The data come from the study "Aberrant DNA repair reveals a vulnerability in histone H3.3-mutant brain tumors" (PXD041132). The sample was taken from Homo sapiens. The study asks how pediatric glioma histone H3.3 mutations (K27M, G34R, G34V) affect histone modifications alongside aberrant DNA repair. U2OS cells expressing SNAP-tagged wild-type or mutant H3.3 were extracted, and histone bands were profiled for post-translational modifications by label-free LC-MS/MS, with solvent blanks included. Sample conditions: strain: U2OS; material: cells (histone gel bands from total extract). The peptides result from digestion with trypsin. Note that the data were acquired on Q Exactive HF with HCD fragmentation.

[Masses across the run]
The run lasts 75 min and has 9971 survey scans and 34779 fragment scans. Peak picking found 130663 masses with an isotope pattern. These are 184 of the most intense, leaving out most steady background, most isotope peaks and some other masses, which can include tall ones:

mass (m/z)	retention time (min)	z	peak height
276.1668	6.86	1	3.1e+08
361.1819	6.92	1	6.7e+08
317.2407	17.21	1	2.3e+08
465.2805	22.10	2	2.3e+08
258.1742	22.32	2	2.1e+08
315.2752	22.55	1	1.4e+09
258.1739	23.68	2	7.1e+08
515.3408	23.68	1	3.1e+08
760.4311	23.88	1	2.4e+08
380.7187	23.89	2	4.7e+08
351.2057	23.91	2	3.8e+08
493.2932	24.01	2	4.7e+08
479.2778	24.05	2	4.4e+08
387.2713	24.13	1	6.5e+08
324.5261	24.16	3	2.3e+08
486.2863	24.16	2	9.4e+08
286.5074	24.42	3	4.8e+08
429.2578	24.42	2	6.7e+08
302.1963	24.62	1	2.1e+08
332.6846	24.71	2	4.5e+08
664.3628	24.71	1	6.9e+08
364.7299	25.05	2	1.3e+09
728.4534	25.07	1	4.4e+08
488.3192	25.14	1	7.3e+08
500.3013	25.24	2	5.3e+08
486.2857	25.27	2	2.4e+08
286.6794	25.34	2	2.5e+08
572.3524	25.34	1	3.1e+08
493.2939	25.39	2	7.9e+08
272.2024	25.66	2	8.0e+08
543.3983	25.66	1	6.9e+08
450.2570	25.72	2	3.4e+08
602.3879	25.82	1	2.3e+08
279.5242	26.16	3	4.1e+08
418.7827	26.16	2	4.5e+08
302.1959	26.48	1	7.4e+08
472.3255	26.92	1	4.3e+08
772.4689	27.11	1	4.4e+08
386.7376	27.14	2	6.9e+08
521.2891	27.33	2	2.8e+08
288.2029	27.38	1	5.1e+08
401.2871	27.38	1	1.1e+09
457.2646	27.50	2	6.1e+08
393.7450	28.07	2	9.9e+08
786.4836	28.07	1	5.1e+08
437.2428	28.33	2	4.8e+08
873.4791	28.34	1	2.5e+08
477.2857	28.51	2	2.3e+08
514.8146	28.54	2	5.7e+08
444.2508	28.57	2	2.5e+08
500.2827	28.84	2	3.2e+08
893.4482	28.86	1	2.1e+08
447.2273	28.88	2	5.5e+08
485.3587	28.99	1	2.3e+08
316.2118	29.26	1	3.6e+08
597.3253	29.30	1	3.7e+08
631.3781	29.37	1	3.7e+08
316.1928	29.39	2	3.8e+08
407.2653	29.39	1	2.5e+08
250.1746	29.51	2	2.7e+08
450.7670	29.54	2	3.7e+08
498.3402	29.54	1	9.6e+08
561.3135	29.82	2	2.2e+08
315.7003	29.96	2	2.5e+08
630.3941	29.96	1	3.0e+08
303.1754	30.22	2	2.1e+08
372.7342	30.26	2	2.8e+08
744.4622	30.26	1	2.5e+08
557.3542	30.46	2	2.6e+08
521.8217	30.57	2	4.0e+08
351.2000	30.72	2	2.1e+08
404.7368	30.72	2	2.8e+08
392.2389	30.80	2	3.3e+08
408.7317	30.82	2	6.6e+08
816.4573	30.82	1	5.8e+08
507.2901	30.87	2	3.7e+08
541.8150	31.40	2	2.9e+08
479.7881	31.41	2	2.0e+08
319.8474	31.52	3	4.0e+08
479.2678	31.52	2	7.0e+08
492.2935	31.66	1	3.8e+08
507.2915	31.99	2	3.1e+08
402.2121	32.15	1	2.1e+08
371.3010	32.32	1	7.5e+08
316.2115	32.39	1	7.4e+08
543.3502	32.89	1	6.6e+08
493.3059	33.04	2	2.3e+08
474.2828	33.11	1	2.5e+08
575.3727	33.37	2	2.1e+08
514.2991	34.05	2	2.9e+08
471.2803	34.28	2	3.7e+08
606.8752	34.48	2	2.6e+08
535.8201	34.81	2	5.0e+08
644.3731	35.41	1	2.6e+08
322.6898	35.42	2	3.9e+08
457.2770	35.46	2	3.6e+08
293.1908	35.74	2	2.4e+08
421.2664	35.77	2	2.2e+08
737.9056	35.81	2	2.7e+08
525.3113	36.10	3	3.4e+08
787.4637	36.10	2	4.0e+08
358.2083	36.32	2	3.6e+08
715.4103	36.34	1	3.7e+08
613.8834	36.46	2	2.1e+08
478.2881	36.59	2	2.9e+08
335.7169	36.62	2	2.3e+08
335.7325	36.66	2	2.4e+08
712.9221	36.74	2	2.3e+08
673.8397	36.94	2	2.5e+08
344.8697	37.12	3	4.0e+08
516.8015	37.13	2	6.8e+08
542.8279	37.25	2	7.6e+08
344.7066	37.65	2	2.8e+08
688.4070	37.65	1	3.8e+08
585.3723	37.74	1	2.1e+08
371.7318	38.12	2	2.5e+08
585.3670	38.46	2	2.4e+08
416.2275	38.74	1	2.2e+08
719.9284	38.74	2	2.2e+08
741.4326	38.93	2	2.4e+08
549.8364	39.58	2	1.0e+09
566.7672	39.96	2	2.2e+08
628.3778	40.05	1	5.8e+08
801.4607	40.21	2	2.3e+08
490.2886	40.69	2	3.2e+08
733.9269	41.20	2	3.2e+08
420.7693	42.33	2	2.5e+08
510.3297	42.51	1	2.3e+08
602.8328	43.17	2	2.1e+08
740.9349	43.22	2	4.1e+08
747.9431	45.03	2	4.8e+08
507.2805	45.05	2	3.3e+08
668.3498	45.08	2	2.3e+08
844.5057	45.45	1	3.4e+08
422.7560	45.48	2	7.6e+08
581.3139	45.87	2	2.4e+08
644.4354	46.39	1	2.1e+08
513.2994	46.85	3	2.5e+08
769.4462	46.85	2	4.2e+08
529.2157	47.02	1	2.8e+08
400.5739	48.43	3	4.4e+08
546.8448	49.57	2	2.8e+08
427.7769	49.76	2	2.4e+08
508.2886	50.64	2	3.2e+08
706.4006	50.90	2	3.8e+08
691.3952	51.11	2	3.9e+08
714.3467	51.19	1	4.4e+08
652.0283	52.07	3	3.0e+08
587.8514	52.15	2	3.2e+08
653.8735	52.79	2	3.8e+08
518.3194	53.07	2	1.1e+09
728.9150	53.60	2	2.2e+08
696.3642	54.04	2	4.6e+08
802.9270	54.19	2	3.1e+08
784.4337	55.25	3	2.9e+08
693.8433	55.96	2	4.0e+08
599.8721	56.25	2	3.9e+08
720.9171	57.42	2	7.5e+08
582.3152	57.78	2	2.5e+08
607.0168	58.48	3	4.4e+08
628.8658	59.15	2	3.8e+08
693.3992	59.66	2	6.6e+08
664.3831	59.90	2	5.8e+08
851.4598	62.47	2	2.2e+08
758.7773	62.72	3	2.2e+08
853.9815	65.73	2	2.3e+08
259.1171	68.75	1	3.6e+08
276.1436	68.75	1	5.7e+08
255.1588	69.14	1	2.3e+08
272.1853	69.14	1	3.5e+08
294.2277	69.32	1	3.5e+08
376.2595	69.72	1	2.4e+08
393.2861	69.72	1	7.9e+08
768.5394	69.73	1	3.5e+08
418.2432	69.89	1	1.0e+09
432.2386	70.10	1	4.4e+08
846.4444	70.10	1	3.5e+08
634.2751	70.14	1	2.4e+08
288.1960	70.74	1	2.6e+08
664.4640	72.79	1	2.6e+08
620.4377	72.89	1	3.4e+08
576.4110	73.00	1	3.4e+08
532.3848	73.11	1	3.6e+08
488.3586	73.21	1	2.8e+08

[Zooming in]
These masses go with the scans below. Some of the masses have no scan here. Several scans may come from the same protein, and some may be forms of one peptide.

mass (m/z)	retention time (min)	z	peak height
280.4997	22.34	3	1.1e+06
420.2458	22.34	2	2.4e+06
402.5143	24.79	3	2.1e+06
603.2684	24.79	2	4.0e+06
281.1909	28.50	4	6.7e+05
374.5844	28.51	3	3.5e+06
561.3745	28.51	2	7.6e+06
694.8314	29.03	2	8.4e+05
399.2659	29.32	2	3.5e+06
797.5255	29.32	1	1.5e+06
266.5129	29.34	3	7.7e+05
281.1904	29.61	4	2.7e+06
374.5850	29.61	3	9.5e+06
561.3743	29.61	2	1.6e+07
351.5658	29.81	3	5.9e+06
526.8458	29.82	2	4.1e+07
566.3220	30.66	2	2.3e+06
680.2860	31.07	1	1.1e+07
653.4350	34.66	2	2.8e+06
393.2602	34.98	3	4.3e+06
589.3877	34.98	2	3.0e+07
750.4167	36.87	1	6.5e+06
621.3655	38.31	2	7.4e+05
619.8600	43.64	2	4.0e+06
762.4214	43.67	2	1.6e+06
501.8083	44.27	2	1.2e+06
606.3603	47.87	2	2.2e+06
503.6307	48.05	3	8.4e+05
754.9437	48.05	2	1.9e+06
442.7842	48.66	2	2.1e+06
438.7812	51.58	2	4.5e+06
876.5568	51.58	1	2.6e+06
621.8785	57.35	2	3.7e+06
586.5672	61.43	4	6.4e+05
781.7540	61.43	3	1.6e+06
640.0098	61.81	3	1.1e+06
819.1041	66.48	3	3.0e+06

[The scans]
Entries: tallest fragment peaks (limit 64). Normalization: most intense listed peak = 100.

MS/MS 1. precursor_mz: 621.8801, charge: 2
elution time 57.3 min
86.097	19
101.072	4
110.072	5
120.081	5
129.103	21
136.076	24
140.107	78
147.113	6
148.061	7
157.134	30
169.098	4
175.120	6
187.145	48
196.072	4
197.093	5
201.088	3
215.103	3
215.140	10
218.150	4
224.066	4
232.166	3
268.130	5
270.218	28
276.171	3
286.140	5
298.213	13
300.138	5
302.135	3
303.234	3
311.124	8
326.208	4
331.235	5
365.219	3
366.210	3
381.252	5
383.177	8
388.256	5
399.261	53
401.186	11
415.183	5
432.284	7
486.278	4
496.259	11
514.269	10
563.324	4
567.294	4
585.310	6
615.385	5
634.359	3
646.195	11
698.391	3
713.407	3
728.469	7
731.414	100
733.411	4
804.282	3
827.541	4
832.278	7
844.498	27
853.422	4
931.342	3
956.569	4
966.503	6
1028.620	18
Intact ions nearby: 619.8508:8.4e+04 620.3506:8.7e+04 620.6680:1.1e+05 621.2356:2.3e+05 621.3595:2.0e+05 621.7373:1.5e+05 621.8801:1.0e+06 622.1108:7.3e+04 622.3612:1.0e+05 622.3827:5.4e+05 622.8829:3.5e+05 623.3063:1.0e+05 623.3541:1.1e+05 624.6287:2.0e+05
Candidate: TLK[Propionyl]IPAMTIAK (confidence 0.90)
Identified fragments: {"86.097": "imm L/I", "129.103": "y1-H2O", "147.113": "y1", "169.098": "int. PA", "187.145": "a2", "215.140": "b2", "218.150": "y2", "270.218": "int. LK[Propionyl]-CO", "298.213": "int. LK[Propionyl]", "300.138": "int. PAM", "331.235": "y3", "366.210": "y7^2", "381.252": "b3-H2O", "399.261": "b3", "401.186": "int. PAMT", "432.284": "y4", "514.269": "int. PAMTI", "563.324": "y5", "585.310": "int. PAMTIA", "634.359": "y6", "713.407": "y7-H2O", "731.414": "y7", "844.498": "y8", "1028.620": "y9"}

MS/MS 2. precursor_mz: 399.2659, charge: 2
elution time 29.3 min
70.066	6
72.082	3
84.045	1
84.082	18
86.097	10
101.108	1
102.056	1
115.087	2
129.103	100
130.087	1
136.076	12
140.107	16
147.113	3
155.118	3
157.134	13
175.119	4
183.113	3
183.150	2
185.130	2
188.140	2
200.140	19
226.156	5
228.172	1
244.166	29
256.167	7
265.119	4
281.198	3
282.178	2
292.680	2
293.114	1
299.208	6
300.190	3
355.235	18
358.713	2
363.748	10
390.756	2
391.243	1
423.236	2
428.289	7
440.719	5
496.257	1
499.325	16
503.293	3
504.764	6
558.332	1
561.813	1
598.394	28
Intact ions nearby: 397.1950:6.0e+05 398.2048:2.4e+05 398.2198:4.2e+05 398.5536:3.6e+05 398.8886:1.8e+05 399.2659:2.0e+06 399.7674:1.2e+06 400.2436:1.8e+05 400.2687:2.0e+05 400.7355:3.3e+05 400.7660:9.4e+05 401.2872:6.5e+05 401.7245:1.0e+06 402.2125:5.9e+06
Candidate: AKVAK[Propionyl]PK (confidence 0.90)
Identified fragments: {"70.066": "imm P", "72.082": "imm V", "84.082": "imm K-NH3", "101.108": "imm K", "129.103": "y1-H2O", "130.087": "y1-NH3", "147.113": "y1", "183.113": "b2-NH3", "200.140": "b2", "226.156": "y2-H2O", "244.166": "y2", "281.198": "b3-H2O", "299.208": "b3", "355.235": "y6-NH3^2", "363.748": "y6^2", "390.756": "p-NH3^2", "428.289": "y3", "499.325": "y4", "598.394": "y5"}

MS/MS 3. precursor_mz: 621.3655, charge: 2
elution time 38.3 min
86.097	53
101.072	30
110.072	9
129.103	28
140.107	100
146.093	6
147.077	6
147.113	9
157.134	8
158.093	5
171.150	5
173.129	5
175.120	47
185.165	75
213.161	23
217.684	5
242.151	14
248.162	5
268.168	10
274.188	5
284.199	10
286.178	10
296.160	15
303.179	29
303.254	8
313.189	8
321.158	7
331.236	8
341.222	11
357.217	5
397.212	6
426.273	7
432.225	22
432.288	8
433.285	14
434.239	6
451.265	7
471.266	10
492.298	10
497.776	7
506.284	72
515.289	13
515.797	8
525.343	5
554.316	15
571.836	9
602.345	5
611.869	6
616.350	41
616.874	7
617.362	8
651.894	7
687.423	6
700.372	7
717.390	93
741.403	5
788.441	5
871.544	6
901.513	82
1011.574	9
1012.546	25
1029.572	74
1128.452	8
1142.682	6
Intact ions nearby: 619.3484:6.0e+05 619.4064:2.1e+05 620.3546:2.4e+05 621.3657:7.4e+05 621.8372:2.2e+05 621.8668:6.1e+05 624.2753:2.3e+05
Candidate: VLQK[Propionyl]TK[Propionyl]EQR (confidence 0.90)
Identified fragments: {"86.097": "imm L/I", "101.072": "imm Q", "158.093": "y1-NH3", "175.120": "y1", "185.165": "a2", "213.161": "b2", "242.151": "int. LQ", "268.168": "int. K[Propionyl]T-H2O", "286.178": "int. K[Propionyl]T", "303.179": "y2", "313.189": "int. QK[Propionyl]", "341.222": "b3", "426.273": "int. LQK[Propionyl]", "432.225": "y3", "451.265": "y6^2", "506.284": "y7-H2O^2", "515.289": "y7^2", "525.343": "b4", "571.836": "y8^2", "616.350": "y4", "700.372": "y5-NH3", "717.390": "y5", "901.513": "y6", "1011.574": "y7-H2O", "1012.546": "y7-NH3", "1029.572": "y7", "1142.682": "y8"}

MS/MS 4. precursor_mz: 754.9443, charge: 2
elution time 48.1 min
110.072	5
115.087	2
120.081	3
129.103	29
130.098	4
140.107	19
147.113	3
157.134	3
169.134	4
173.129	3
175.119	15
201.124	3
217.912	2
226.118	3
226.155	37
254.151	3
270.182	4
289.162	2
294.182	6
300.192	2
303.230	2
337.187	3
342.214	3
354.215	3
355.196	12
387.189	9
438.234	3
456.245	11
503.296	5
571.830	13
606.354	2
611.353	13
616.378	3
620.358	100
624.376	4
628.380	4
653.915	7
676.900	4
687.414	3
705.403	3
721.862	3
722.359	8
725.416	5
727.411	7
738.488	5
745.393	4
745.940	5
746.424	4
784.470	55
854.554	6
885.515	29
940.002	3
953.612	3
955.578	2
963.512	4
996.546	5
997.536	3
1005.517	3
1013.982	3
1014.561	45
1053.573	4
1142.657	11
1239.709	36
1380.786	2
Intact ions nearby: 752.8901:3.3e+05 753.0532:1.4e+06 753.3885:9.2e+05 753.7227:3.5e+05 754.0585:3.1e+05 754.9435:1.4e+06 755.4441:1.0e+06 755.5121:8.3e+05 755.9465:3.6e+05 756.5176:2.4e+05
Candidate: VGIPKETPALTINR (confidence 0.99)
Identified fragments: {"129.103": "a2", "175.119": "y1", "226.155": "int. PK", "270.182": "b3", "289.162": "y2", "337.187": "int. PKE-H2O", "355.196": "int. PKE", "456.245": "int. PKET", "503.296": "y4", "571.830": "y10^2", "611.353": "y11-H2O^2", "616.378": "y5", "620.358": "y11^2", "624.376": "b6", "676.900": "y12^2", "687.414": "y6", "705.403": "y13^2", "725.416": "b7", "745.940": "p-H2O^2", "746.424": "p-NH3^2", "784.470": "y7", "885.515": "y8", "996.546": "y9-H2O", "997.536": "y9-NH3", "1014.561": "y9", "1142.657": "y10", "1239.709": "y11"}

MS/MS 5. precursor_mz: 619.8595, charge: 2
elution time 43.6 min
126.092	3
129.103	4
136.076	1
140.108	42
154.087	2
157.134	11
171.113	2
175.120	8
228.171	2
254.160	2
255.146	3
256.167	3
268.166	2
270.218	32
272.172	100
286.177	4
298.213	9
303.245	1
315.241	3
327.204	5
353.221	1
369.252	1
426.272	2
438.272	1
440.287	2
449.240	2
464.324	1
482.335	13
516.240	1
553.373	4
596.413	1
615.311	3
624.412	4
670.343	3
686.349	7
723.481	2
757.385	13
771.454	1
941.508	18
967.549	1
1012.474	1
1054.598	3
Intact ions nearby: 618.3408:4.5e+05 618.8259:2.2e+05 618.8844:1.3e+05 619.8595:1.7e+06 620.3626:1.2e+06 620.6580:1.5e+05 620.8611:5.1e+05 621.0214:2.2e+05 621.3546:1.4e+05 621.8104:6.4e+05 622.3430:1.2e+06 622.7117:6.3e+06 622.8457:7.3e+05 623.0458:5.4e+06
Candidate: K[Propionyl]IK[Propionyl]AAVEDPR (confidence 0.80) / [Propionyl]-KIK[Propionyl]AAVEDPR (confidence 0.05)
Too few site-determining ions to place the modification firmly.
Identified fragments (top candidate): {"157.134": "a1", "171.113": "int. AV", "175.120": "y1", "228.171": "int. K[Propionyl]A-CO", "254.160": "y2-H2O", "255.146": "y2-NH3", "256.167": "int. K[Propionyl]A", "270.218": "a2", "272.172": "y2", "298.213": "b2", "327.204": "int. K[Propionyl]AA", "369.252": "int. IK[Propionyl]A", "426.272": "int. K[Propionyl]AAV", "440.287": "int. IK[Propionyl]AA", "464.324": "b3-H2O", "482.335": "b3", "516.240": "y4", "553.373": "b4", "596.413": "a5", "615.311": "y5", "624.412": "b5", "686.349": "y6", "723.481": "b6", "757.385": "y7", "941.508": "y8", "967.549": "b8", "1054.598": "y9"}

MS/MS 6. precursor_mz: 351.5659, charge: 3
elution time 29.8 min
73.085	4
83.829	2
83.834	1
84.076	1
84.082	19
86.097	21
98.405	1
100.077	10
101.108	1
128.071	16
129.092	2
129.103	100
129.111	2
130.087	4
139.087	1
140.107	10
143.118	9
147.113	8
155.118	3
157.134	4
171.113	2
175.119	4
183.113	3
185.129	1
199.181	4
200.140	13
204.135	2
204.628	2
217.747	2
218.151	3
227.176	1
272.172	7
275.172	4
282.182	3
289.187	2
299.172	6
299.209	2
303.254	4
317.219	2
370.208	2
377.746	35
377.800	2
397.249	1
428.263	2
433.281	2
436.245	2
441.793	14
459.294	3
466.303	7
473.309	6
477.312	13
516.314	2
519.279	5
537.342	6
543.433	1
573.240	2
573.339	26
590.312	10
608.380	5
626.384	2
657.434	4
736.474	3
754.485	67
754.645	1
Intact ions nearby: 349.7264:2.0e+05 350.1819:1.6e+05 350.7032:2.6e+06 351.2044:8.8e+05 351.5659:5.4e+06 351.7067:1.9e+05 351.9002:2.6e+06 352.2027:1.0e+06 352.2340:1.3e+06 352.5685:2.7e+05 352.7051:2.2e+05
Candidate: VAKPK[Propionyl]K[Propionyl]AAK (confidence 0.90)
Identified fragments: {"84.082": "imm K-NH3", "101.108": "imm K", "129.103": "y1-H2O", "130.087": "y1-NH3", "143.118": "a2", "147.113": "y1", "171.113": "b2", "200.140": "y2-H2O", "218.151": "y2", "282.182": "b3-NH3", "289.187": "y3", "299.209": "b3", "377.746": "y6^2", "433.281": "y7-NH3^2", "441.793": "y7^2", "466.303": "int. PK[Propionyl]K[Propionyl]", "473.309": "y4", "477.312": "y8^2", "537.342": "int. PK[Propionyl]K[Propionyl]A", "608.380": "int. PK[Propionyl]K[Propionyl]AA", "657.434": "y5", "754.485": "y6"}

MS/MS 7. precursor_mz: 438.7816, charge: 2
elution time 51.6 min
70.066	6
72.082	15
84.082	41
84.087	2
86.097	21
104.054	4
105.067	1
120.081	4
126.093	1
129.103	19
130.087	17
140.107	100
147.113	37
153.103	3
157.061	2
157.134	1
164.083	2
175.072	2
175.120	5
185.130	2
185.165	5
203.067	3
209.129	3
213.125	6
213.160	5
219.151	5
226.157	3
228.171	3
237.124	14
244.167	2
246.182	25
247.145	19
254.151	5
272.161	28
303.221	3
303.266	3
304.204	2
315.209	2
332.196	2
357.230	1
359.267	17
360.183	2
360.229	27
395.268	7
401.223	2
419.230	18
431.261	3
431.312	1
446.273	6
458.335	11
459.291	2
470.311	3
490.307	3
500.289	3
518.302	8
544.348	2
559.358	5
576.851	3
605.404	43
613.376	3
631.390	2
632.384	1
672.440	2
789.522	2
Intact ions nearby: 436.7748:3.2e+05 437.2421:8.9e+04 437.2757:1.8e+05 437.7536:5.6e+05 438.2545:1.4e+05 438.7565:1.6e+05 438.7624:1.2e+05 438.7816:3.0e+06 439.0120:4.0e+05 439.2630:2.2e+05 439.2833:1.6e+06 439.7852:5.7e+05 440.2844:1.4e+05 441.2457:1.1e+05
Candidate: SK[Propionyl]FVLVK (confidence 0.90)
Identified fragments: {"72.082": "imm V", "84.082": "imm K-NH3", "86.097": "imm L/I", "120.081": "imm F", "129.103": "y1-H2O", "130.087": "y1-NH3", "147.113": "y1", "185.165": "int. VL-CO", "213.160": "int. VL", "219.151": "int. FV-CO", "228.171": "y2-H2O", "244.167": "a2", "246.182": "y2", "247.145": "int. FV", "254.151": "b2-H2O", "272.161": "b2", "304.204": "int. K[Propionyl]F-CO", "332.196": "int. K[Propionyl]F", "359.267": "y3", "360.229": "int. FVL", "395.268": "y6^2", "401.223": "b3-H2O", "419.230": "b3", "458.335": "y4", "490.307": "a4", "500.289": "b4-H2O", "518.302": "b4", "544.348": "int. K[Propionyl]FVL", "605.404": "y5", "613.376": "b5-H2O", "631.390": "b5", "789.522": "y6"}

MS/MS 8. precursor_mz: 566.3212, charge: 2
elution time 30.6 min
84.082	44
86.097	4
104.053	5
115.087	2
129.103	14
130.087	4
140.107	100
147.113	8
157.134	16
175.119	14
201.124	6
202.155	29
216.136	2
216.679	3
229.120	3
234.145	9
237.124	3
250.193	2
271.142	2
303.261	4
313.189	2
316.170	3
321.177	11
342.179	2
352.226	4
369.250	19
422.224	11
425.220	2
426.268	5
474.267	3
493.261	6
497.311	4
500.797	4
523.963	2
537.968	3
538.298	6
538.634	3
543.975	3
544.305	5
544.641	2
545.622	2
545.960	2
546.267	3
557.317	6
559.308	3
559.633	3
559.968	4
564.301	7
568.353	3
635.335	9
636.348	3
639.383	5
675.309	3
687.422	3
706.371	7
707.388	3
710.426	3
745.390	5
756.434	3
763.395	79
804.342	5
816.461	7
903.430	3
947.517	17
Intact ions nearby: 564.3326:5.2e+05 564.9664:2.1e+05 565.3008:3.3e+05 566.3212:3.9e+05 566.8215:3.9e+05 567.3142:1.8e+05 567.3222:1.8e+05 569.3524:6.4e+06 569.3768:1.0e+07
Candidate: K[Propionyl]K[Propionyl]GAAAATSSK (confidence 0.90)
Identified fragments: {"84.082": "imm K-NH3", "129.103": "y1-H2O", "130.087": "y1-NH3", "147.113": "y1", "157.134": "a1", "216.136": "y2-H2O", "234.145": "y2", "271.142": "int. GAAA", "313.189": "int. K[Propionyl]GA", "321.177": "y3", "352.226": "b2-NH3", "369.250": "b2", "422.224": "y4", "426.268": "b3", "474.267": "y10^2", "493.261": "y5", "497.311": "b4", "557.317": "p-H2O^2", "564.301": "y6", "568.353": "b5", "635.335": "y7", "639.383": "b6", "706.371": "y8", "710.426": "b7", "745.390": "y9-H2O", "763.395": "y9", "947.517": "y10"}

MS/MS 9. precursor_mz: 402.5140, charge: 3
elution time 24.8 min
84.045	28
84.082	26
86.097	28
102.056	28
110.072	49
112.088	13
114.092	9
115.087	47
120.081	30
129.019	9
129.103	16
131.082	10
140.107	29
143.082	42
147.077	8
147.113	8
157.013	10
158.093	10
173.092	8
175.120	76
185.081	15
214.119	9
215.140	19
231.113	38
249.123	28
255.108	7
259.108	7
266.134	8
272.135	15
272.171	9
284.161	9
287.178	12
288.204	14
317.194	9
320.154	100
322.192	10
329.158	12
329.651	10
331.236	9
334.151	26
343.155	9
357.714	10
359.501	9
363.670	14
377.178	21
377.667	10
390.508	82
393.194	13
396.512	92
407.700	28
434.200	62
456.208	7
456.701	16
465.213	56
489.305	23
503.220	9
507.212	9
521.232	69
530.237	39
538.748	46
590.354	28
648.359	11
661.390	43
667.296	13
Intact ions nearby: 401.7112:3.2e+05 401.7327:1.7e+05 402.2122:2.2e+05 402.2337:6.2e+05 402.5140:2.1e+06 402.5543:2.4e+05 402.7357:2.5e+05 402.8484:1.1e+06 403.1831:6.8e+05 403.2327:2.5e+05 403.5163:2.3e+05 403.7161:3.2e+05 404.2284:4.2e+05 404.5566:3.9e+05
Candidate: EFDRHSGSDR (confidence 0.99)
Identified fragments: {"84.045": "imm E-H2O", "102.056": "a1", "110.072": "imm H", "112.088": "imm R-NH3", "120.081": "imm F", "158.093": "y1-NH3", "175.120": "y1", "249.123": "a2", "259.108": "b2-H2O", "272.135": "y2-H2O", "329.651": "y6^2", "334.151": "b5-H2O^2", "343.155": "b5^2", "359.501": "y9^3", "377.178": "y3", "377.667": "b6-H2O^2", "396.512": "p-H2O^3", "407.700": "y7^2", "434.200": "y4", "456.208": "y8-H2O^2", "456.701": "y8-NH3^2", "465.213": "y8^2", "503.220": "y5-H2O", "507.212": "b9-H2O^2", "521.232": "y5", "530.237": "b4-H2O", "538.748": "y9^2", "667.296": "b5-H2O"}

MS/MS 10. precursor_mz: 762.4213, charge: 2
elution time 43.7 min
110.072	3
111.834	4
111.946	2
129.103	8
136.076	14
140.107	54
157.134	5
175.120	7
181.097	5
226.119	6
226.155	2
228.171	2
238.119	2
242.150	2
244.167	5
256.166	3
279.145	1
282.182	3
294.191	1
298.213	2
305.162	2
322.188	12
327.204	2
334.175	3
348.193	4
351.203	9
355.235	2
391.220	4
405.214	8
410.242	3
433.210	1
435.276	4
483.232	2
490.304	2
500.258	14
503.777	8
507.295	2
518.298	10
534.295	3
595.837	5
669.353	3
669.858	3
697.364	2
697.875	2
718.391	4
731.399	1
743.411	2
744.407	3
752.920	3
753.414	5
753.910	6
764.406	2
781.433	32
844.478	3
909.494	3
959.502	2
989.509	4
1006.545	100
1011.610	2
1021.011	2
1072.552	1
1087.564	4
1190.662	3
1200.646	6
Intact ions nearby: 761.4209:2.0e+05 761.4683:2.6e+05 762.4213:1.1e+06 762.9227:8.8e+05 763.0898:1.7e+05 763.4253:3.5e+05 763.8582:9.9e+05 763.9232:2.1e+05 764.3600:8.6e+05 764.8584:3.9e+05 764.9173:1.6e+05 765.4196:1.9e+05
Candidate: IGYK[Propionyl]PQPK[Propionyl]PNNR (confidence 0.90)
Identified fragments: {"136.076": "imm Y", "175.120": "y1", "226.119": "int. PQ", "282.182": "int. K[Propionyl]P", "334.175": "b3", "348.193": "int. YK[Propionyl]", "391.220": "y6^2", "405.214": "int. GYK[Propionyl]", "410.242": "int. K[Propionyl]PQ", "483.232": "y4-NH3", "490.304": "a4", "500.258": "y4", "503.777": "y8^2", "507.295": "int. K[Propionyl]PQP", "518.298": "b4", "595.837": "y9^2", "697.364": "y11-NH3^2", "718.391": "int. PQPK[Propionyl]PN", "743.411": "b6", "753.414": "p-H2O^2", "753.910": "p-NH3^2", "764.406": "y6-NH3", "781.433": "y6", "909.494": "y7", "989.509": "y8-NH3", "1006.545": "y8", "1190.662": "y9"}

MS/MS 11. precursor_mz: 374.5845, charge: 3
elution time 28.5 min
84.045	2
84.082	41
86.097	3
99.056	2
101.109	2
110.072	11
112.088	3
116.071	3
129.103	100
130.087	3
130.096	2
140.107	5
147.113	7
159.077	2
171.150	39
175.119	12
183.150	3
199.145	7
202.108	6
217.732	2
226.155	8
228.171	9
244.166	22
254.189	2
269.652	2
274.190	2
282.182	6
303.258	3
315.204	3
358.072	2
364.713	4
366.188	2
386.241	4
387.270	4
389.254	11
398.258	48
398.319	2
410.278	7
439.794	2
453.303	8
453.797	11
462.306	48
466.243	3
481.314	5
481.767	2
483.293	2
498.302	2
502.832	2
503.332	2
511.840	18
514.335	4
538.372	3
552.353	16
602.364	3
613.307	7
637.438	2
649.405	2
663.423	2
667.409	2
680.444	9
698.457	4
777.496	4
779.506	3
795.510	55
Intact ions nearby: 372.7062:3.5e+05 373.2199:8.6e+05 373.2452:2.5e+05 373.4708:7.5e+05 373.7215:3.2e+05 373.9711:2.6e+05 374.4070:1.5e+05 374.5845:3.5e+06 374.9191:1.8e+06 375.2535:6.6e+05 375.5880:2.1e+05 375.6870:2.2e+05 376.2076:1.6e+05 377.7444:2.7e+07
Candidate: VVKPK[Propionyl]KAAPK (confidence 0.85)
Identified fragments: {"84.082": "imm K-NH3", "101.109": "imm K", "129.103": "y1-H2O", "130.087": "y1-NH3", "147.113": "y1", "171.150": "a2", "199.145": "b2", "226.155": "y2-H2O", "228.171": "int. VK", "244.166": "y2", "254.189": "int. PK[Propionyl]-CO", "282.182": "int. PK[Propionyl]", "315.204": "y3", "386.241": "y4", "398.258": "y7^2", "410.278": "int. KPK[Propionyl]", "439.794": "b8^2", "453.797": "y8-NH3^2", "462.306": "y8^2", "481.314": "int. PK[Propionyl]KA", "503.332": "y9-NH3^2", "511.840": "y9^2", "514.335": "y5", "538.372": "int. KPK[Propionyl]K", "552.353": "int. PK[Propionyl]KAA", "649.405": "int. PK[Propionyl]KAAP", "698.457": "y6", "795.510": "y7"}

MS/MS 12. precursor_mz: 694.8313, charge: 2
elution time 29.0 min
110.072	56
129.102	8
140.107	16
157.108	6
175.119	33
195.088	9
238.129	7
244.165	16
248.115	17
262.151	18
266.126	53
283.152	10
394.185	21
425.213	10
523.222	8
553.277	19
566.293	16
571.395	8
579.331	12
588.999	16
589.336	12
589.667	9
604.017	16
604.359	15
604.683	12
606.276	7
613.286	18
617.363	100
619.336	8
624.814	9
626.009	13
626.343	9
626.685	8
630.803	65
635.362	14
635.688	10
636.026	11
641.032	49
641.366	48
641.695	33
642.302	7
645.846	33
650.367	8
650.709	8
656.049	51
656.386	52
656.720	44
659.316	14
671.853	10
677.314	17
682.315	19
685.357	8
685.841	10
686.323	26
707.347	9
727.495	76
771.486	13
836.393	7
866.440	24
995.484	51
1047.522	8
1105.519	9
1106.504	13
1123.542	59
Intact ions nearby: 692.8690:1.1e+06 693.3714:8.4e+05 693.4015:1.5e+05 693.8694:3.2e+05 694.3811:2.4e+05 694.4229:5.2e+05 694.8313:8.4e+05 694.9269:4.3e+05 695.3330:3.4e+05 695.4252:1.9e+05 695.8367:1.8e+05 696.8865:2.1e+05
Candidate: AGHQEK[Propionyl]EQYSR (confidence 0.90)
Identified fragments: {"110.072": "imm H", "157.108": "y1-H2O", "175.119": "y1", "238.129": "a3", "248.115": "b3-H2O", "262.151": "y2", "266.126": "b3", "394.185": "b4", "425.213": "y3", "523.222": "b5", "553.277": "y4", "630.803": "y9^2", "659.316": "y10^2", "682.315": "y5", "686.323": "p-NH3^2", "707.347": "b6", "836.393": "b7", "866.440": "y6", "995.484": "y7", "1105.519": "y8-H2O", "1106.504": "y8-NH3", "1123.542": "y8"}

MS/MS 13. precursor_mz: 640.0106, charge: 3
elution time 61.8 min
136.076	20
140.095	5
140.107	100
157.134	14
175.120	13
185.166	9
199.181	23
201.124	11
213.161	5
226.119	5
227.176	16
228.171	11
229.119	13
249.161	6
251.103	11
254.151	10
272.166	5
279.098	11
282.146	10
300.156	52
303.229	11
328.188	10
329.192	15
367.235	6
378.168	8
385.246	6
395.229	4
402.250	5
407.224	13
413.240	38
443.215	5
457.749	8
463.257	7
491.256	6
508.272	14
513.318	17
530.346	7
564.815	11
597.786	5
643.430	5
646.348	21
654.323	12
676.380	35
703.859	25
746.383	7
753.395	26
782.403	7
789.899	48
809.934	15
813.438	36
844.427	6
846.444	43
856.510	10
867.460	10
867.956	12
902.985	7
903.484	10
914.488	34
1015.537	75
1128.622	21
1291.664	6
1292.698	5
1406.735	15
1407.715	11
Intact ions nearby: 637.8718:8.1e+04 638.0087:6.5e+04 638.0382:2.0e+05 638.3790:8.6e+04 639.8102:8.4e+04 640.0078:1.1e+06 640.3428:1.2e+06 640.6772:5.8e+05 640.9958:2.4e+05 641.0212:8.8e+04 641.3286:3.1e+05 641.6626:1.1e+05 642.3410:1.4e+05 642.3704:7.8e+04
Candidate: K[Propionyl]DLVDYITTHYK[Propionyl]GPR (confidence 0.80) / [Propionyl]-KDLVDYITTHYK[Propionyl]GPR (confidence 0.05)
Too few site-determining ions to place the modification firmly.
Identified fragments (top candidate): {"136.076": "imm Y", "157.134": "a1", "175.120": "y1", "185.166": "int. LV-CO", "201.124": "int. DL-CO", "213.161": "int. LV", "229.119": "int. DL", "251.103": "int. DY-CO", "279.098": "int. DY", "282.146": "b2-H2O", "300.156": "b2", "328.188": "int. DLV", "329.192": "y3", "378.168": "int. VDY", "385.246": "a3", "395.229": "b3-H2O", "407.224": "y6^2", "413.240": "b3", "443.215": "int. DLVD", "457.749": "y7^2", "491.256": "int. LVDY", "508.272": "y8^2", "513.318": "y4", "564.815": "y9^2", "646.348": "y10^2", "676.380": "y5", "703.859": "y11^2", "753.395": "y12^2", "809.934": "y13^2", "813.438": "y6", "867.460": "y14^2", "867.956": "y14^2 13C", "903.484": "b7", "914.488": "y7", "1015.537": "y8", "1128.622": "y9"}

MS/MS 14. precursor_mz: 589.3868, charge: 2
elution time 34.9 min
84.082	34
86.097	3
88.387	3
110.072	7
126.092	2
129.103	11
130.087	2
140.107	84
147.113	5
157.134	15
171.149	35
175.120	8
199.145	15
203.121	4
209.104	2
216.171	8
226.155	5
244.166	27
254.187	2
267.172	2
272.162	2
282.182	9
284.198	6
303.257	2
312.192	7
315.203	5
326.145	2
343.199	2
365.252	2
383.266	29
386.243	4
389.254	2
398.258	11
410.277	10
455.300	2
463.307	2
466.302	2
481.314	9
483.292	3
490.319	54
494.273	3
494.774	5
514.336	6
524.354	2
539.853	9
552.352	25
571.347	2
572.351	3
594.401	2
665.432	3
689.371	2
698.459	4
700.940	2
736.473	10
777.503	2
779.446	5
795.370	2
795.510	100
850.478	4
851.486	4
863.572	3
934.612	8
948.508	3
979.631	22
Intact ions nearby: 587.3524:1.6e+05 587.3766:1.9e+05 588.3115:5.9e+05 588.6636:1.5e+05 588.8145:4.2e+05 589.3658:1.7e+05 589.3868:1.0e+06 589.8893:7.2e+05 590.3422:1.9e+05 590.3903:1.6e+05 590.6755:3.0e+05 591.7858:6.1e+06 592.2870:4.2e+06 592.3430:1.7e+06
Against scan 11, this peptide measures about 56.03 Da heavier. Shared peaks include scan 11's y1, y2, y3, y4, y5, y6, y7 and y7^2. Moved by the same mass, divided by the ion's charge: scan 11's y8^2 to 490.319, y9^2 to 539.853.
Candidate: VVK[Propionyl]PK[Propionyl]KAAPK (confidence 0.85)
Identified fragments: {"84.082": "imm K-NH3", "129.103": "y1-H2O", "130.087": "y1-NH3", "147.113": "y1", "171.149": "a2", "199.145": "b2", "226.155": "y2-H2O", "244.166": "y2", "254.187": "int. K[Propionyl]P-CO", "282.182": "int. K[Propionyl]P", "284.198": "int. VK[Propionyl]", "315.203": "y3", "365.252": "b3-H2O", "383.266": "b3", "386.243": "y4", "398.258": "y7^2", "410.277": "int. PK[Propionyl]K", "455.300": "int. K[Propionyl]KAA", "466.302": "int. K[Propionyl]PK[Propionyl]", "481.314": "int. PK[Propionyl]KA", "490.319": "y8^2", "514.336": "y5", "539.853": "y9^2", "552.352": "int. PK[Propionyl]KAA", "594.401": "int. K[Propionyl]PK[Propionyl]K", "698.459": "y6", "795.510": "y7", "863.572": "b7", "934.612": "b8", "979.631": "y8"}

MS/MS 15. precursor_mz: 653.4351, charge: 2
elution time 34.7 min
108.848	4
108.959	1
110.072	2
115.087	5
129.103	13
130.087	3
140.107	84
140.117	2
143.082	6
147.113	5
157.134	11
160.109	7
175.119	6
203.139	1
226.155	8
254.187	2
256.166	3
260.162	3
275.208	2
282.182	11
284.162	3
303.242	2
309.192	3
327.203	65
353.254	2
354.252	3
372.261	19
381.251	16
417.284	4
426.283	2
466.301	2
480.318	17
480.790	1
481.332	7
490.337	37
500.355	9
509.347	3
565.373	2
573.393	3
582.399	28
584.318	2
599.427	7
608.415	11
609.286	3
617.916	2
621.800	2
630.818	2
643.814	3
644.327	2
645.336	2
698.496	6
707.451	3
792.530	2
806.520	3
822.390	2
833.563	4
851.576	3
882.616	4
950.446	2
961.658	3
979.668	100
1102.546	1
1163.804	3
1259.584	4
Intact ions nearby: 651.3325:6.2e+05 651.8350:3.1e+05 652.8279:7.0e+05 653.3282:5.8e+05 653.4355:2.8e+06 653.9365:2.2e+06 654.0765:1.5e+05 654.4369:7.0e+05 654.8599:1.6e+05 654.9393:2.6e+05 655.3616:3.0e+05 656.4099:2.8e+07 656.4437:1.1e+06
Candidate: AAK[Propionyl]PK[Propionyl]VVKPKK (confidence 0.90)
Identified fragments: {"115.087": "a2", "129.103": "y1-H2O", "130.087": "y1-NH3", "143.082": "b2", "147.113": "y1", "226.155": "int. KP", "254.187": "int. K[Propionyl]P-CO", "256.166": "int. AK[Propionyl]", "275.208": "y2", "282.182": "int. K[Propionyl]P", "309.192": "b3-H2O", "327.203": "b3", "354.252": "y3-H2O", "372.261": "y3", "381.251": "int. PK[Propionyl]V", "466.301": "int. K[Propionyl]PK[Propionyl]", "480.318": "int. PK[Propionyl]VV", "490.337": "y8^2", "500.355": "y4", "565.373": "int. K[Propionyl]PK[Propionyl]V", "582.399": "y9^2", "599.427": "y5", "608.415": "int. PK[Propionyl]VVK", "617.916": "y10^2", "698.496": "y6", "707.451": "b6", "806.520": "b7", "882.616": "y7", "979.668": "y8"}

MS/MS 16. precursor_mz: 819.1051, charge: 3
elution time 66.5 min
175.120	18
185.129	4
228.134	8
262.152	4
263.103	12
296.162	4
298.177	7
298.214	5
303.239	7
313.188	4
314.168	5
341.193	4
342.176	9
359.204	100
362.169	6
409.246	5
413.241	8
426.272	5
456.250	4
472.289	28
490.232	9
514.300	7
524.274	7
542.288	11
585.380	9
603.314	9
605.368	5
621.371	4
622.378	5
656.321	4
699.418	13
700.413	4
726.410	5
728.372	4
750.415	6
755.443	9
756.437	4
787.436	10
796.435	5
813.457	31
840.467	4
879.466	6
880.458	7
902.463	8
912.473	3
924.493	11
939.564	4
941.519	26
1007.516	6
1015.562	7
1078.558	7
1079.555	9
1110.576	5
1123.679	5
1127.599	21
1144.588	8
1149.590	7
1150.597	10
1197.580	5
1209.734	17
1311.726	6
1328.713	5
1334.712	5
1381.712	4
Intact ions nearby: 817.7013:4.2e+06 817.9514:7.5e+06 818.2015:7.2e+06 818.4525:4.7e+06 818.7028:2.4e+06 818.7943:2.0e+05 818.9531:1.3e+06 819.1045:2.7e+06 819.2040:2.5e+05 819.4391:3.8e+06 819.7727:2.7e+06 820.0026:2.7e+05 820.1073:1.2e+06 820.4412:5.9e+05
Candidate: FDVQLK[Propionyl]DLEK[Propionyl]WQNNLLPSR (confidence 0.90)
Identified fragments: {"175.120": "y1", "228.134": "y4-NH3^2", "262.152": "y2", "263.103": "b2", "298.177": "int. LPS", "298.214": "int. LK[Propionyl]", "341.193": "y3-H2O", "342.176": "y3-NH3", "359.204": "y3", "362.169": "b3", "413.241": "int. LK[Propionyl]D", "426.272": "int. QLK[Propionyl]", "456.250": "int. DVQL", "472.289": "y4", "490.232": "b4", "585.380": "y5", "603.314": "b5", "699.418": "y6", "787.436": "b6", "796.435": "y7-NH3", "813.457": "y7", "902.463": "b7", "924.493": "y8-NH3", "941.519": "y8", "1110.576": "y9-NH3", "1127.599": "y9", "1144.588": "b9", "1311.726": "y10", "1328.713": "b10"}

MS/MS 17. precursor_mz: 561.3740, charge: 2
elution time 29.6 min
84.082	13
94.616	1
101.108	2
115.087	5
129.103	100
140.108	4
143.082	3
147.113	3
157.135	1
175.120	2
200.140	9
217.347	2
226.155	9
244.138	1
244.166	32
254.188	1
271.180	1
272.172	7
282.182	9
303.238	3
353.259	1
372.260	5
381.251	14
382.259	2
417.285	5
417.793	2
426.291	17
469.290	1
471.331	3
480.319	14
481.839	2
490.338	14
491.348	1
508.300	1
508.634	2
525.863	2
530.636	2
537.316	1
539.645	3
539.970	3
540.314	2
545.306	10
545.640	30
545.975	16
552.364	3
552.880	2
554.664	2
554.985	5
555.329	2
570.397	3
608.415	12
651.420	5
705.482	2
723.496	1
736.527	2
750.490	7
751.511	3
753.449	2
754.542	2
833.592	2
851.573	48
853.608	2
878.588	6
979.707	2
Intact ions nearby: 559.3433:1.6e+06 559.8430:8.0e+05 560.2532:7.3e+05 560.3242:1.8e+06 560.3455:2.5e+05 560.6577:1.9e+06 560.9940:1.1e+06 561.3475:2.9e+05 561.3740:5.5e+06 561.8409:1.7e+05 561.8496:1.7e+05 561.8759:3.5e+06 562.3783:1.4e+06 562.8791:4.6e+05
Relative to scan 15, this peptide measures about 184.12 Da lighter. The peaks in common include scan 15's b2 and y1. Moved by the same mass, divided by the ion's charge: that scan's y9^2 to 490.338 (y8^2 here), y10^2 to 525.863 (y9^2 here).
Candidate: AAKPK[Propionyl]VVKPK (confidence 0.90)
Identified fragments: {"84.082": "imm K-NH3", "101.108": "imm K", "115.087": "a2", "129.103": "y1-H2O", "143.082": "b2", "147.113": "y1", "226.155": "y2-H2O", "244.166": "y2", "271.180": "b3", "372.260": "y3", "381.251": "int. PK[Propionyl]V", "426.291": "y7^2", "471.331": "y4", "480.319": "int. PK[Propionyl]VV", "490.338": "y8^2", "525.863": "y9^2", "552.364": "p-H2O^2", "570.397": "y5", "608.415": "int. PK[Propionyl]VVK", "651.420": "b6", "750.490": "b7", "851.573": "y7", "878.588": "b8"}

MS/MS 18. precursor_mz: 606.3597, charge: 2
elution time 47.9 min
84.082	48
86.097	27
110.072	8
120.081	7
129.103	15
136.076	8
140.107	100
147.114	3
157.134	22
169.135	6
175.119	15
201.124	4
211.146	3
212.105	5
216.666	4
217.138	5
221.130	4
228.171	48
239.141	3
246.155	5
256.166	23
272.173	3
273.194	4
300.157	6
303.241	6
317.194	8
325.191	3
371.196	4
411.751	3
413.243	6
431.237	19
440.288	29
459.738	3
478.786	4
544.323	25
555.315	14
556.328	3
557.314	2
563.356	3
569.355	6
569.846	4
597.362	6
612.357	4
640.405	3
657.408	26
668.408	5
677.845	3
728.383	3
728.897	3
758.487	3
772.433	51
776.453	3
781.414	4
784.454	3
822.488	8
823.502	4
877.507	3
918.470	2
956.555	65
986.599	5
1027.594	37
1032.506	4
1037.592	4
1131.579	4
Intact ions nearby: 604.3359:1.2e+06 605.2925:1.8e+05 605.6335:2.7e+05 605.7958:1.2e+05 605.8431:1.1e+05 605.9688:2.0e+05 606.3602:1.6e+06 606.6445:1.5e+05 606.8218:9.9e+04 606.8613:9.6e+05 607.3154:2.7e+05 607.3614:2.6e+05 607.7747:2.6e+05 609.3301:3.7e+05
Candidate: K[Propionyl]AK[Propionyl]DIINAAR (confidence 0.85) / [Propionyl]-KAK[Propionyl]DIINAAR (confidence 0.05)
Too few site-determining ions to place the modification firmly.
Identified fragments (top candidate): {"86.097": "imm L/I", "157.134": "a1", "175.119": "y1", "228.171": "a2", "239.141": "b2-NH3", "246.155": "y2", "256.166": "b2", "300.157": "int. K[Propionyl]D", "317.194": "y3", "371.196": "int. AK[Propionyl]D", "413.243": "int. K[Propionyl]DI", "431.237": "y4", "440.288": "b3", "478.786": "y8^2", "544.323": "y5", "555.315": "b4", "657.408": "y6", "772.433": "y7", "956.555": "y8", "1027.594": "y9"}

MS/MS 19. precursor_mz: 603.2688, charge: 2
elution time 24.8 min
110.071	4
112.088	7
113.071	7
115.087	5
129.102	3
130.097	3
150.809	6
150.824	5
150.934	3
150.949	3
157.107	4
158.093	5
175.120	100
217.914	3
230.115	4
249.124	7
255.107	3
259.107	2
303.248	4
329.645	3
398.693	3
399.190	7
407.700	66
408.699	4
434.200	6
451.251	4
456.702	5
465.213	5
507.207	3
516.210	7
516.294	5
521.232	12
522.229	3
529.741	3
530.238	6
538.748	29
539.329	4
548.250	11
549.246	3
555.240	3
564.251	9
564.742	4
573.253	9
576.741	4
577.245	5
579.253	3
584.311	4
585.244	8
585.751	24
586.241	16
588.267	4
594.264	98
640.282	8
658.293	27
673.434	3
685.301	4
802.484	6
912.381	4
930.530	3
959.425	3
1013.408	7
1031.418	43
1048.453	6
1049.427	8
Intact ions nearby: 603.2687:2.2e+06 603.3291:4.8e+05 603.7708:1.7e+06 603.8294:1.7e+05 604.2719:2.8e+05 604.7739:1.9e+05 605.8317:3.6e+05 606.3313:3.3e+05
Same neutral mass as scan 9, in a different charge state and at about the same time. Recurring here: scan 9's y1, y4, y5, y6^2, y7^2, y8^2 and y9^2.
Candidate: EFDRHSGSDR (confidence 0.99)
Identified fragments: {"110.071": "imm H", "112.088": "imm R-NH3", "157.107": "y1-H2O", "158.093": "y1-NH3", "175.120": "y1", "249.124": "a2", "259.107": "b2-H2O", "329.645": "y6^2", "398.693": "y7-H2O^2", "399.190": "y7-NH3^2", "407.700": "y7^2", "434.200": "y4", "456.702": "y8-NH3^2", "465.213": "y8^2", "507.207": "b9-H2O^2", "516.210": "b9^2", "521.232": "y5", "529.741": "y9-H2O^2", "530.238": "b4-H2O", "538.748": "y9^2", "548.250": "b4", "594.264": "p-H2O^2", "640.282": "y6-H2O", "658.293": "y6", "685.301": "b5", "1013.408": "b9-H2O", "1031.418": "b9"}

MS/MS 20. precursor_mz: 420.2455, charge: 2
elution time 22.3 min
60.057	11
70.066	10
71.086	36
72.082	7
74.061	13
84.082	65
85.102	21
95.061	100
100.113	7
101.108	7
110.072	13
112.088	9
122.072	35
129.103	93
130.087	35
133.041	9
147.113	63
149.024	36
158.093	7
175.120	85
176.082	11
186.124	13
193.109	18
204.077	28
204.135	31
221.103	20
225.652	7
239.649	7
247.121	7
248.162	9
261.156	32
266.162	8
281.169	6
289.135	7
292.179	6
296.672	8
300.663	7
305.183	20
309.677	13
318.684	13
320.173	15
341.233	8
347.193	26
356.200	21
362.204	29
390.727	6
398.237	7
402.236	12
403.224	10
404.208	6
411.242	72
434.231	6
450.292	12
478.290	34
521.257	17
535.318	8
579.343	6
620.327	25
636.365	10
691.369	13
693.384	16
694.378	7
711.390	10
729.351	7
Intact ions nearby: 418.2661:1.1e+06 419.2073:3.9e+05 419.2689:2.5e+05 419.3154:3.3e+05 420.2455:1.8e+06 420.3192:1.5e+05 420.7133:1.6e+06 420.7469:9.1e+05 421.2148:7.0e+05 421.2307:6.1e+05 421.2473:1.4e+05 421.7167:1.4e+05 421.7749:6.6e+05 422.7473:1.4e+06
Candidate: RK[Propionyl]HTGGK (confidence 0.90)
Identified fragments: {"74.061": "imm T", "84.082": "imm K-NH3", "101.108": "imm K", "110.072": "imm H", "112.088": "imm R-NH3", "129.103": "y1-H2O", "130.087": "y1-NH3", "147.113": "y1", "186.124": "y2-H2O", "204.135": "y2", "261.156": "y3", "281.169": "b4-H2O^2", "309.677": "b5-H2O^2", "318.684": "b5^2", "341.233": "b2", "347.193": "b6^2", "362.204": "y4", "411.242": "p-H2O^2", "450.292": "a3", "478.290": "b3", "579.343": "b4", "636.365": "b5", "693.384": "b6"}

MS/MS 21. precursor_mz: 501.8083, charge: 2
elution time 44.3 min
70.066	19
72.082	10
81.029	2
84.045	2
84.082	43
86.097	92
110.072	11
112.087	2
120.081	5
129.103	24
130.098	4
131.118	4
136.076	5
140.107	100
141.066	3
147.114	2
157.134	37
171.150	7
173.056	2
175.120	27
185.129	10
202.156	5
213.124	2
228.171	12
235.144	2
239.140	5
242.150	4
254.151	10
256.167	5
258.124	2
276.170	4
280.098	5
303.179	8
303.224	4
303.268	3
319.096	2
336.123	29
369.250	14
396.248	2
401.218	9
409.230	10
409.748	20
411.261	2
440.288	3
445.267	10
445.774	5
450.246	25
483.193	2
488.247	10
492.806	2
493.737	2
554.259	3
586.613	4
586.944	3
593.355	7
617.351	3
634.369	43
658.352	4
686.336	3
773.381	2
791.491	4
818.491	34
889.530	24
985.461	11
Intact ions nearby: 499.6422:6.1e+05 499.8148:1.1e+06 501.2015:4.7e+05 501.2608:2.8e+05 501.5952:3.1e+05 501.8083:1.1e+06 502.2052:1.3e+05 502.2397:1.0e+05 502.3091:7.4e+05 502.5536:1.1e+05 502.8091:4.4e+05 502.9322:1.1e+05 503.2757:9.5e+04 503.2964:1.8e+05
Candidate: LAK[Propionyl]K[Propionyl]FQR (confidence 0.90)
Identified fragments: {"84.045": "imm Q-NH3", "86.097": "imm L/I", "112.087": "imm R-NH3", "120.081": "imm F", "157.134": "a2", "175.120": "y1", "185.129": "b2", "228.171": "int. AK[Propionyl]-CO", "256.167": "int. AK[Propionyl]", "303.179": "y2", "369.250": "b3", "409.748": "y5^2", "440.288": "int. AK[Propionyl]K[Propionyl]", "445.267": "y6^2", "450.246": "y3", "492.806": "p-H2O^2", "634.369": "y4", "818.491": "y5", "889.530": "y6"}

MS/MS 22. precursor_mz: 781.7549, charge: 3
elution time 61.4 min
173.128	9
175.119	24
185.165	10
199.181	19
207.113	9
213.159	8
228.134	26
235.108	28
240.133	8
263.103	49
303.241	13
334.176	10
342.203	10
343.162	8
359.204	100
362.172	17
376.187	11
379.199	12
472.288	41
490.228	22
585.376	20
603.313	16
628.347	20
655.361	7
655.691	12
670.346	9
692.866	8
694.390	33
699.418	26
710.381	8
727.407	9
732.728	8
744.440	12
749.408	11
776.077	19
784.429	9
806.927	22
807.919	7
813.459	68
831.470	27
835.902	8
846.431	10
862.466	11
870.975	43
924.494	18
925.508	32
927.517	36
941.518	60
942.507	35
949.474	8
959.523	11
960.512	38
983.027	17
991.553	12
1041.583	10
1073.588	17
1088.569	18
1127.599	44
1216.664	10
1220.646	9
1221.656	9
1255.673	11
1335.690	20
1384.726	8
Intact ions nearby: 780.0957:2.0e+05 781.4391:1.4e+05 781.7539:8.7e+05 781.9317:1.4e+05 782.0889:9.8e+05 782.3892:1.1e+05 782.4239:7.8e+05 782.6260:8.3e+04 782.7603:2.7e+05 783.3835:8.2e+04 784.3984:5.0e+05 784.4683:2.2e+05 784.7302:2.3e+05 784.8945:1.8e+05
Relative to scan 16, this peptide measures about 112.05 Da lighter. Recurring here: scan 16's y1, y3, y4, y5, y6, y7, y8 and y9. Shifted by that mass: that scan's b10 to 1216.664.
Candidate: FDVQLKDLEKWQNNLLPSR (confidence 0.99)
Identified fragments: {"175.119": "y1", "228.134": "y4-NH3^2", "235.108": "a2", "263.103": "b2", "334.176": "a3", "343.162": "int. DVQ", "359.204": "y3", "362.172": "b3", "472.288": "y4", "490.228": "b4", "585.376": "y5", "603.313": "b5", "628.347": "y10^2", "692.866": "y11^2", "694.390": "y17^3", "699.418": "y6", "732.728": "y18^3", "749.408": "y12^2", "776.077": "p-NH3^3", "806.927": "y13^2", "813.459": "y7", "846.431": "b7", "862.466": "y14-NH3^2", "870.975": "y14^2", "924.494": "y8-NH3", "927.517": "y15^2", "941.518": "y8", "942.507": "b8-NH3", "959.523": "b8", "983.027": "y16-NH3^2", "991.553": "y16^2", "1088.569": "b9", "1127.599": "y9", "1216.664": "b10", "1255.673": "y10", "1384.726": "y11"}

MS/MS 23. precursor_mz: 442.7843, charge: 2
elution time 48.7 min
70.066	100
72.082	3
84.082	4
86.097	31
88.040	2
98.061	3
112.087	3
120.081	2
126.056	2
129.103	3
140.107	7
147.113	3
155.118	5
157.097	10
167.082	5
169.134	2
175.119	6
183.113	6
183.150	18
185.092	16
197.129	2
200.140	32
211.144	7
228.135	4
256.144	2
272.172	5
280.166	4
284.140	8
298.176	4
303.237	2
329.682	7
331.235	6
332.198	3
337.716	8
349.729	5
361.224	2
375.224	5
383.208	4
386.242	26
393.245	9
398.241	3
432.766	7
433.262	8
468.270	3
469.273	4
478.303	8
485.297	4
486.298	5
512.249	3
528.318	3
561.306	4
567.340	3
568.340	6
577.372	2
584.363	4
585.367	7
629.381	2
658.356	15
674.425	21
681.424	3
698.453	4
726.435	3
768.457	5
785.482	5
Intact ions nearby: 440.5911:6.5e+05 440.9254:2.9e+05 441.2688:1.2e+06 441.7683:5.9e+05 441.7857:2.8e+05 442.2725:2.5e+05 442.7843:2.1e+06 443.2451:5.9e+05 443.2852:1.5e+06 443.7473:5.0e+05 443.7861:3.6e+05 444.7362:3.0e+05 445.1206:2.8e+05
Candidate: LPPVFK[Propionyl]K (confidence 0.90)
Identified fragments: {"70.066": "imm P", "72.082": "imm V", "84.082": "imm K-NH3", "86.097": "imm L/I", "120.081": "imm F", "129.103": "y1-H2O", "147.113": "y1", "169.134": "int. PV-CO", "183.150": "a2", "197.129": "int. PV", "211.144": "b2", "331.235": "y2", "332.198": "int. FK[Propionyl]", "337.716": "y5^2", "386.242": "y6^2", "478.303": "y3", "528.318": "int. PVFK[Propionyl]", "577.372": "y4", "674.425": "y5"}

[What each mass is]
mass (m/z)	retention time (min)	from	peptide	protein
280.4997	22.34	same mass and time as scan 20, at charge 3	RK[Propionyl]HTGGK	RPS15A
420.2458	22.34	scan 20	RK[Propionyl]HTGGK	RPS15A
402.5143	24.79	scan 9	EFDRHSGSDR	SERBP1
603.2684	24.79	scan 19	EFDRHSGSDR	SERBP1
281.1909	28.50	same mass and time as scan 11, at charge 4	VVKPK[Propionyl]KAAPK	H1-2
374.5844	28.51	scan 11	VVKPK[Propionyl]KAAPK	H1-2
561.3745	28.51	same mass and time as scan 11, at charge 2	VVKPK[Propionyl]KAAPK	H1-2
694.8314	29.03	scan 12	AGHQEK[Propionyl]EQYSR	FAM76A
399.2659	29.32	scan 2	AKVAK[Propionyl]PK	H1-2
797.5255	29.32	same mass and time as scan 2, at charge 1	AKVAK[Propionyl]PK	H1-2
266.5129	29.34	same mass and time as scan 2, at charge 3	AKVAK[Propionyl]PK	H1-2
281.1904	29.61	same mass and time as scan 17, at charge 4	AAKPK[Propionyl]VVKPK	H1-2
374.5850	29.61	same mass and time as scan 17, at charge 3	AAKPK[Propionyl]VVKPK	H1-2
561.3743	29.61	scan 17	AAKPK[Propionyl]VVKPK	H1-2
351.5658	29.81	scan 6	VAKPK[Propionyl]K[Propionyl]AAK	H1-2
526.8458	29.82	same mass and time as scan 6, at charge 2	VAKPK[Propionyl]K[Propionyl]AAK	H1-2
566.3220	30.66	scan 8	K[Propionyl]K[Propionyl]GAAAATSSK	C19orf53
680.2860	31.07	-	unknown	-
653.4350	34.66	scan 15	AAK[Propionyl]PK[Propionyl]VVKPKK	H1-2
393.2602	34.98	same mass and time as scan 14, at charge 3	VVK[Propionyl]PK[Propionyl]KAAPK	H1-2
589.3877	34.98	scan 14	VVK[Propionyl]PK[Propionyl]KAAPK	H1-2
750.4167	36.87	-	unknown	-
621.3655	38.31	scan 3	VLQK[Propionyl]TK[Propionyl]EQR	FAM76A (or a close relative)
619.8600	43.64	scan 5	K[Propionyl]IK[Propionyl]AAVEDPR (site uncertain)	DLST
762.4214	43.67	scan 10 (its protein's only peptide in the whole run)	IGYK[Propionyl]PQPK[Propionyl]PNNR	CDC26 (rests on one peptide)
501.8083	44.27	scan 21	LAK[Propionyl]K[Propionyl]FQR	MSH2
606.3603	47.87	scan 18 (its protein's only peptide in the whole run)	K[Propionyl]AK[Propionyl]DIINAAR (site uncertain)	SCLY (rests on one peptide)
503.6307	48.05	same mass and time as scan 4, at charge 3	VGIPKETPALTINR	ACAA2
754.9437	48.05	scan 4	VGIPKETPALTINR	ACAA2
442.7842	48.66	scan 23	LPPVFK[Propionyl]K	ACAA2
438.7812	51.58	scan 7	SK[Propionyl]FVLVK	ERP29
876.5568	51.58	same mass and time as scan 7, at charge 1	SK[Propionyl]FVLVK	ERP29
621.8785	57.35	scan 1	TLK[Propionyl]IPAMTIAK	HSPD1
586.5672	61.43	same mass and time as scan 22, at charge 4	FDVQLKDLEKWQNNLLPSR	RPS15A
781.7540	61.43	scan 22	FDVQLKDLEKWQNNLLPSR	RPS15A
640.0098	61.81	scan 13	K[Propionyl]DLVDYITTHYK[Propionyl]GPR (site uncertain)	PMPCB
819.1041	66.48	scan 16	FDVQLK[Propionyl]DLEK[Propionyl]WQNNLLPSR	RPS15A

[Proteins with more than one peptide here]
- Scans 2, 6, 11, 14, 15 and 17: 5 peptides of Histone H1.2 (H1-2, P16403). These scans cover residues 177-187 and 197-211 of its 213 residues.
- Scans 3 and 12: 2 peptides of Protein FAM76A (FAM76A, Q8TAV0). These scans cover residues 135-143 and 152-162 of its 307 residues. 1 of the peptides could also come from a close relative.
- Scans 4 and 23: 2 peptides of 3-ketoacyl-CoA thiolase, mitochondrial (ACAA2, P42765). These scans cover residues 77-90 and 235-241 of its 397 residues.
- Scans 16, 20 and 22: 2 peptides of Small ribosomal subunit protein uS8 (RPS15A, P62244). These scans cover residues 79-97 and 118-124 of its 130 residues.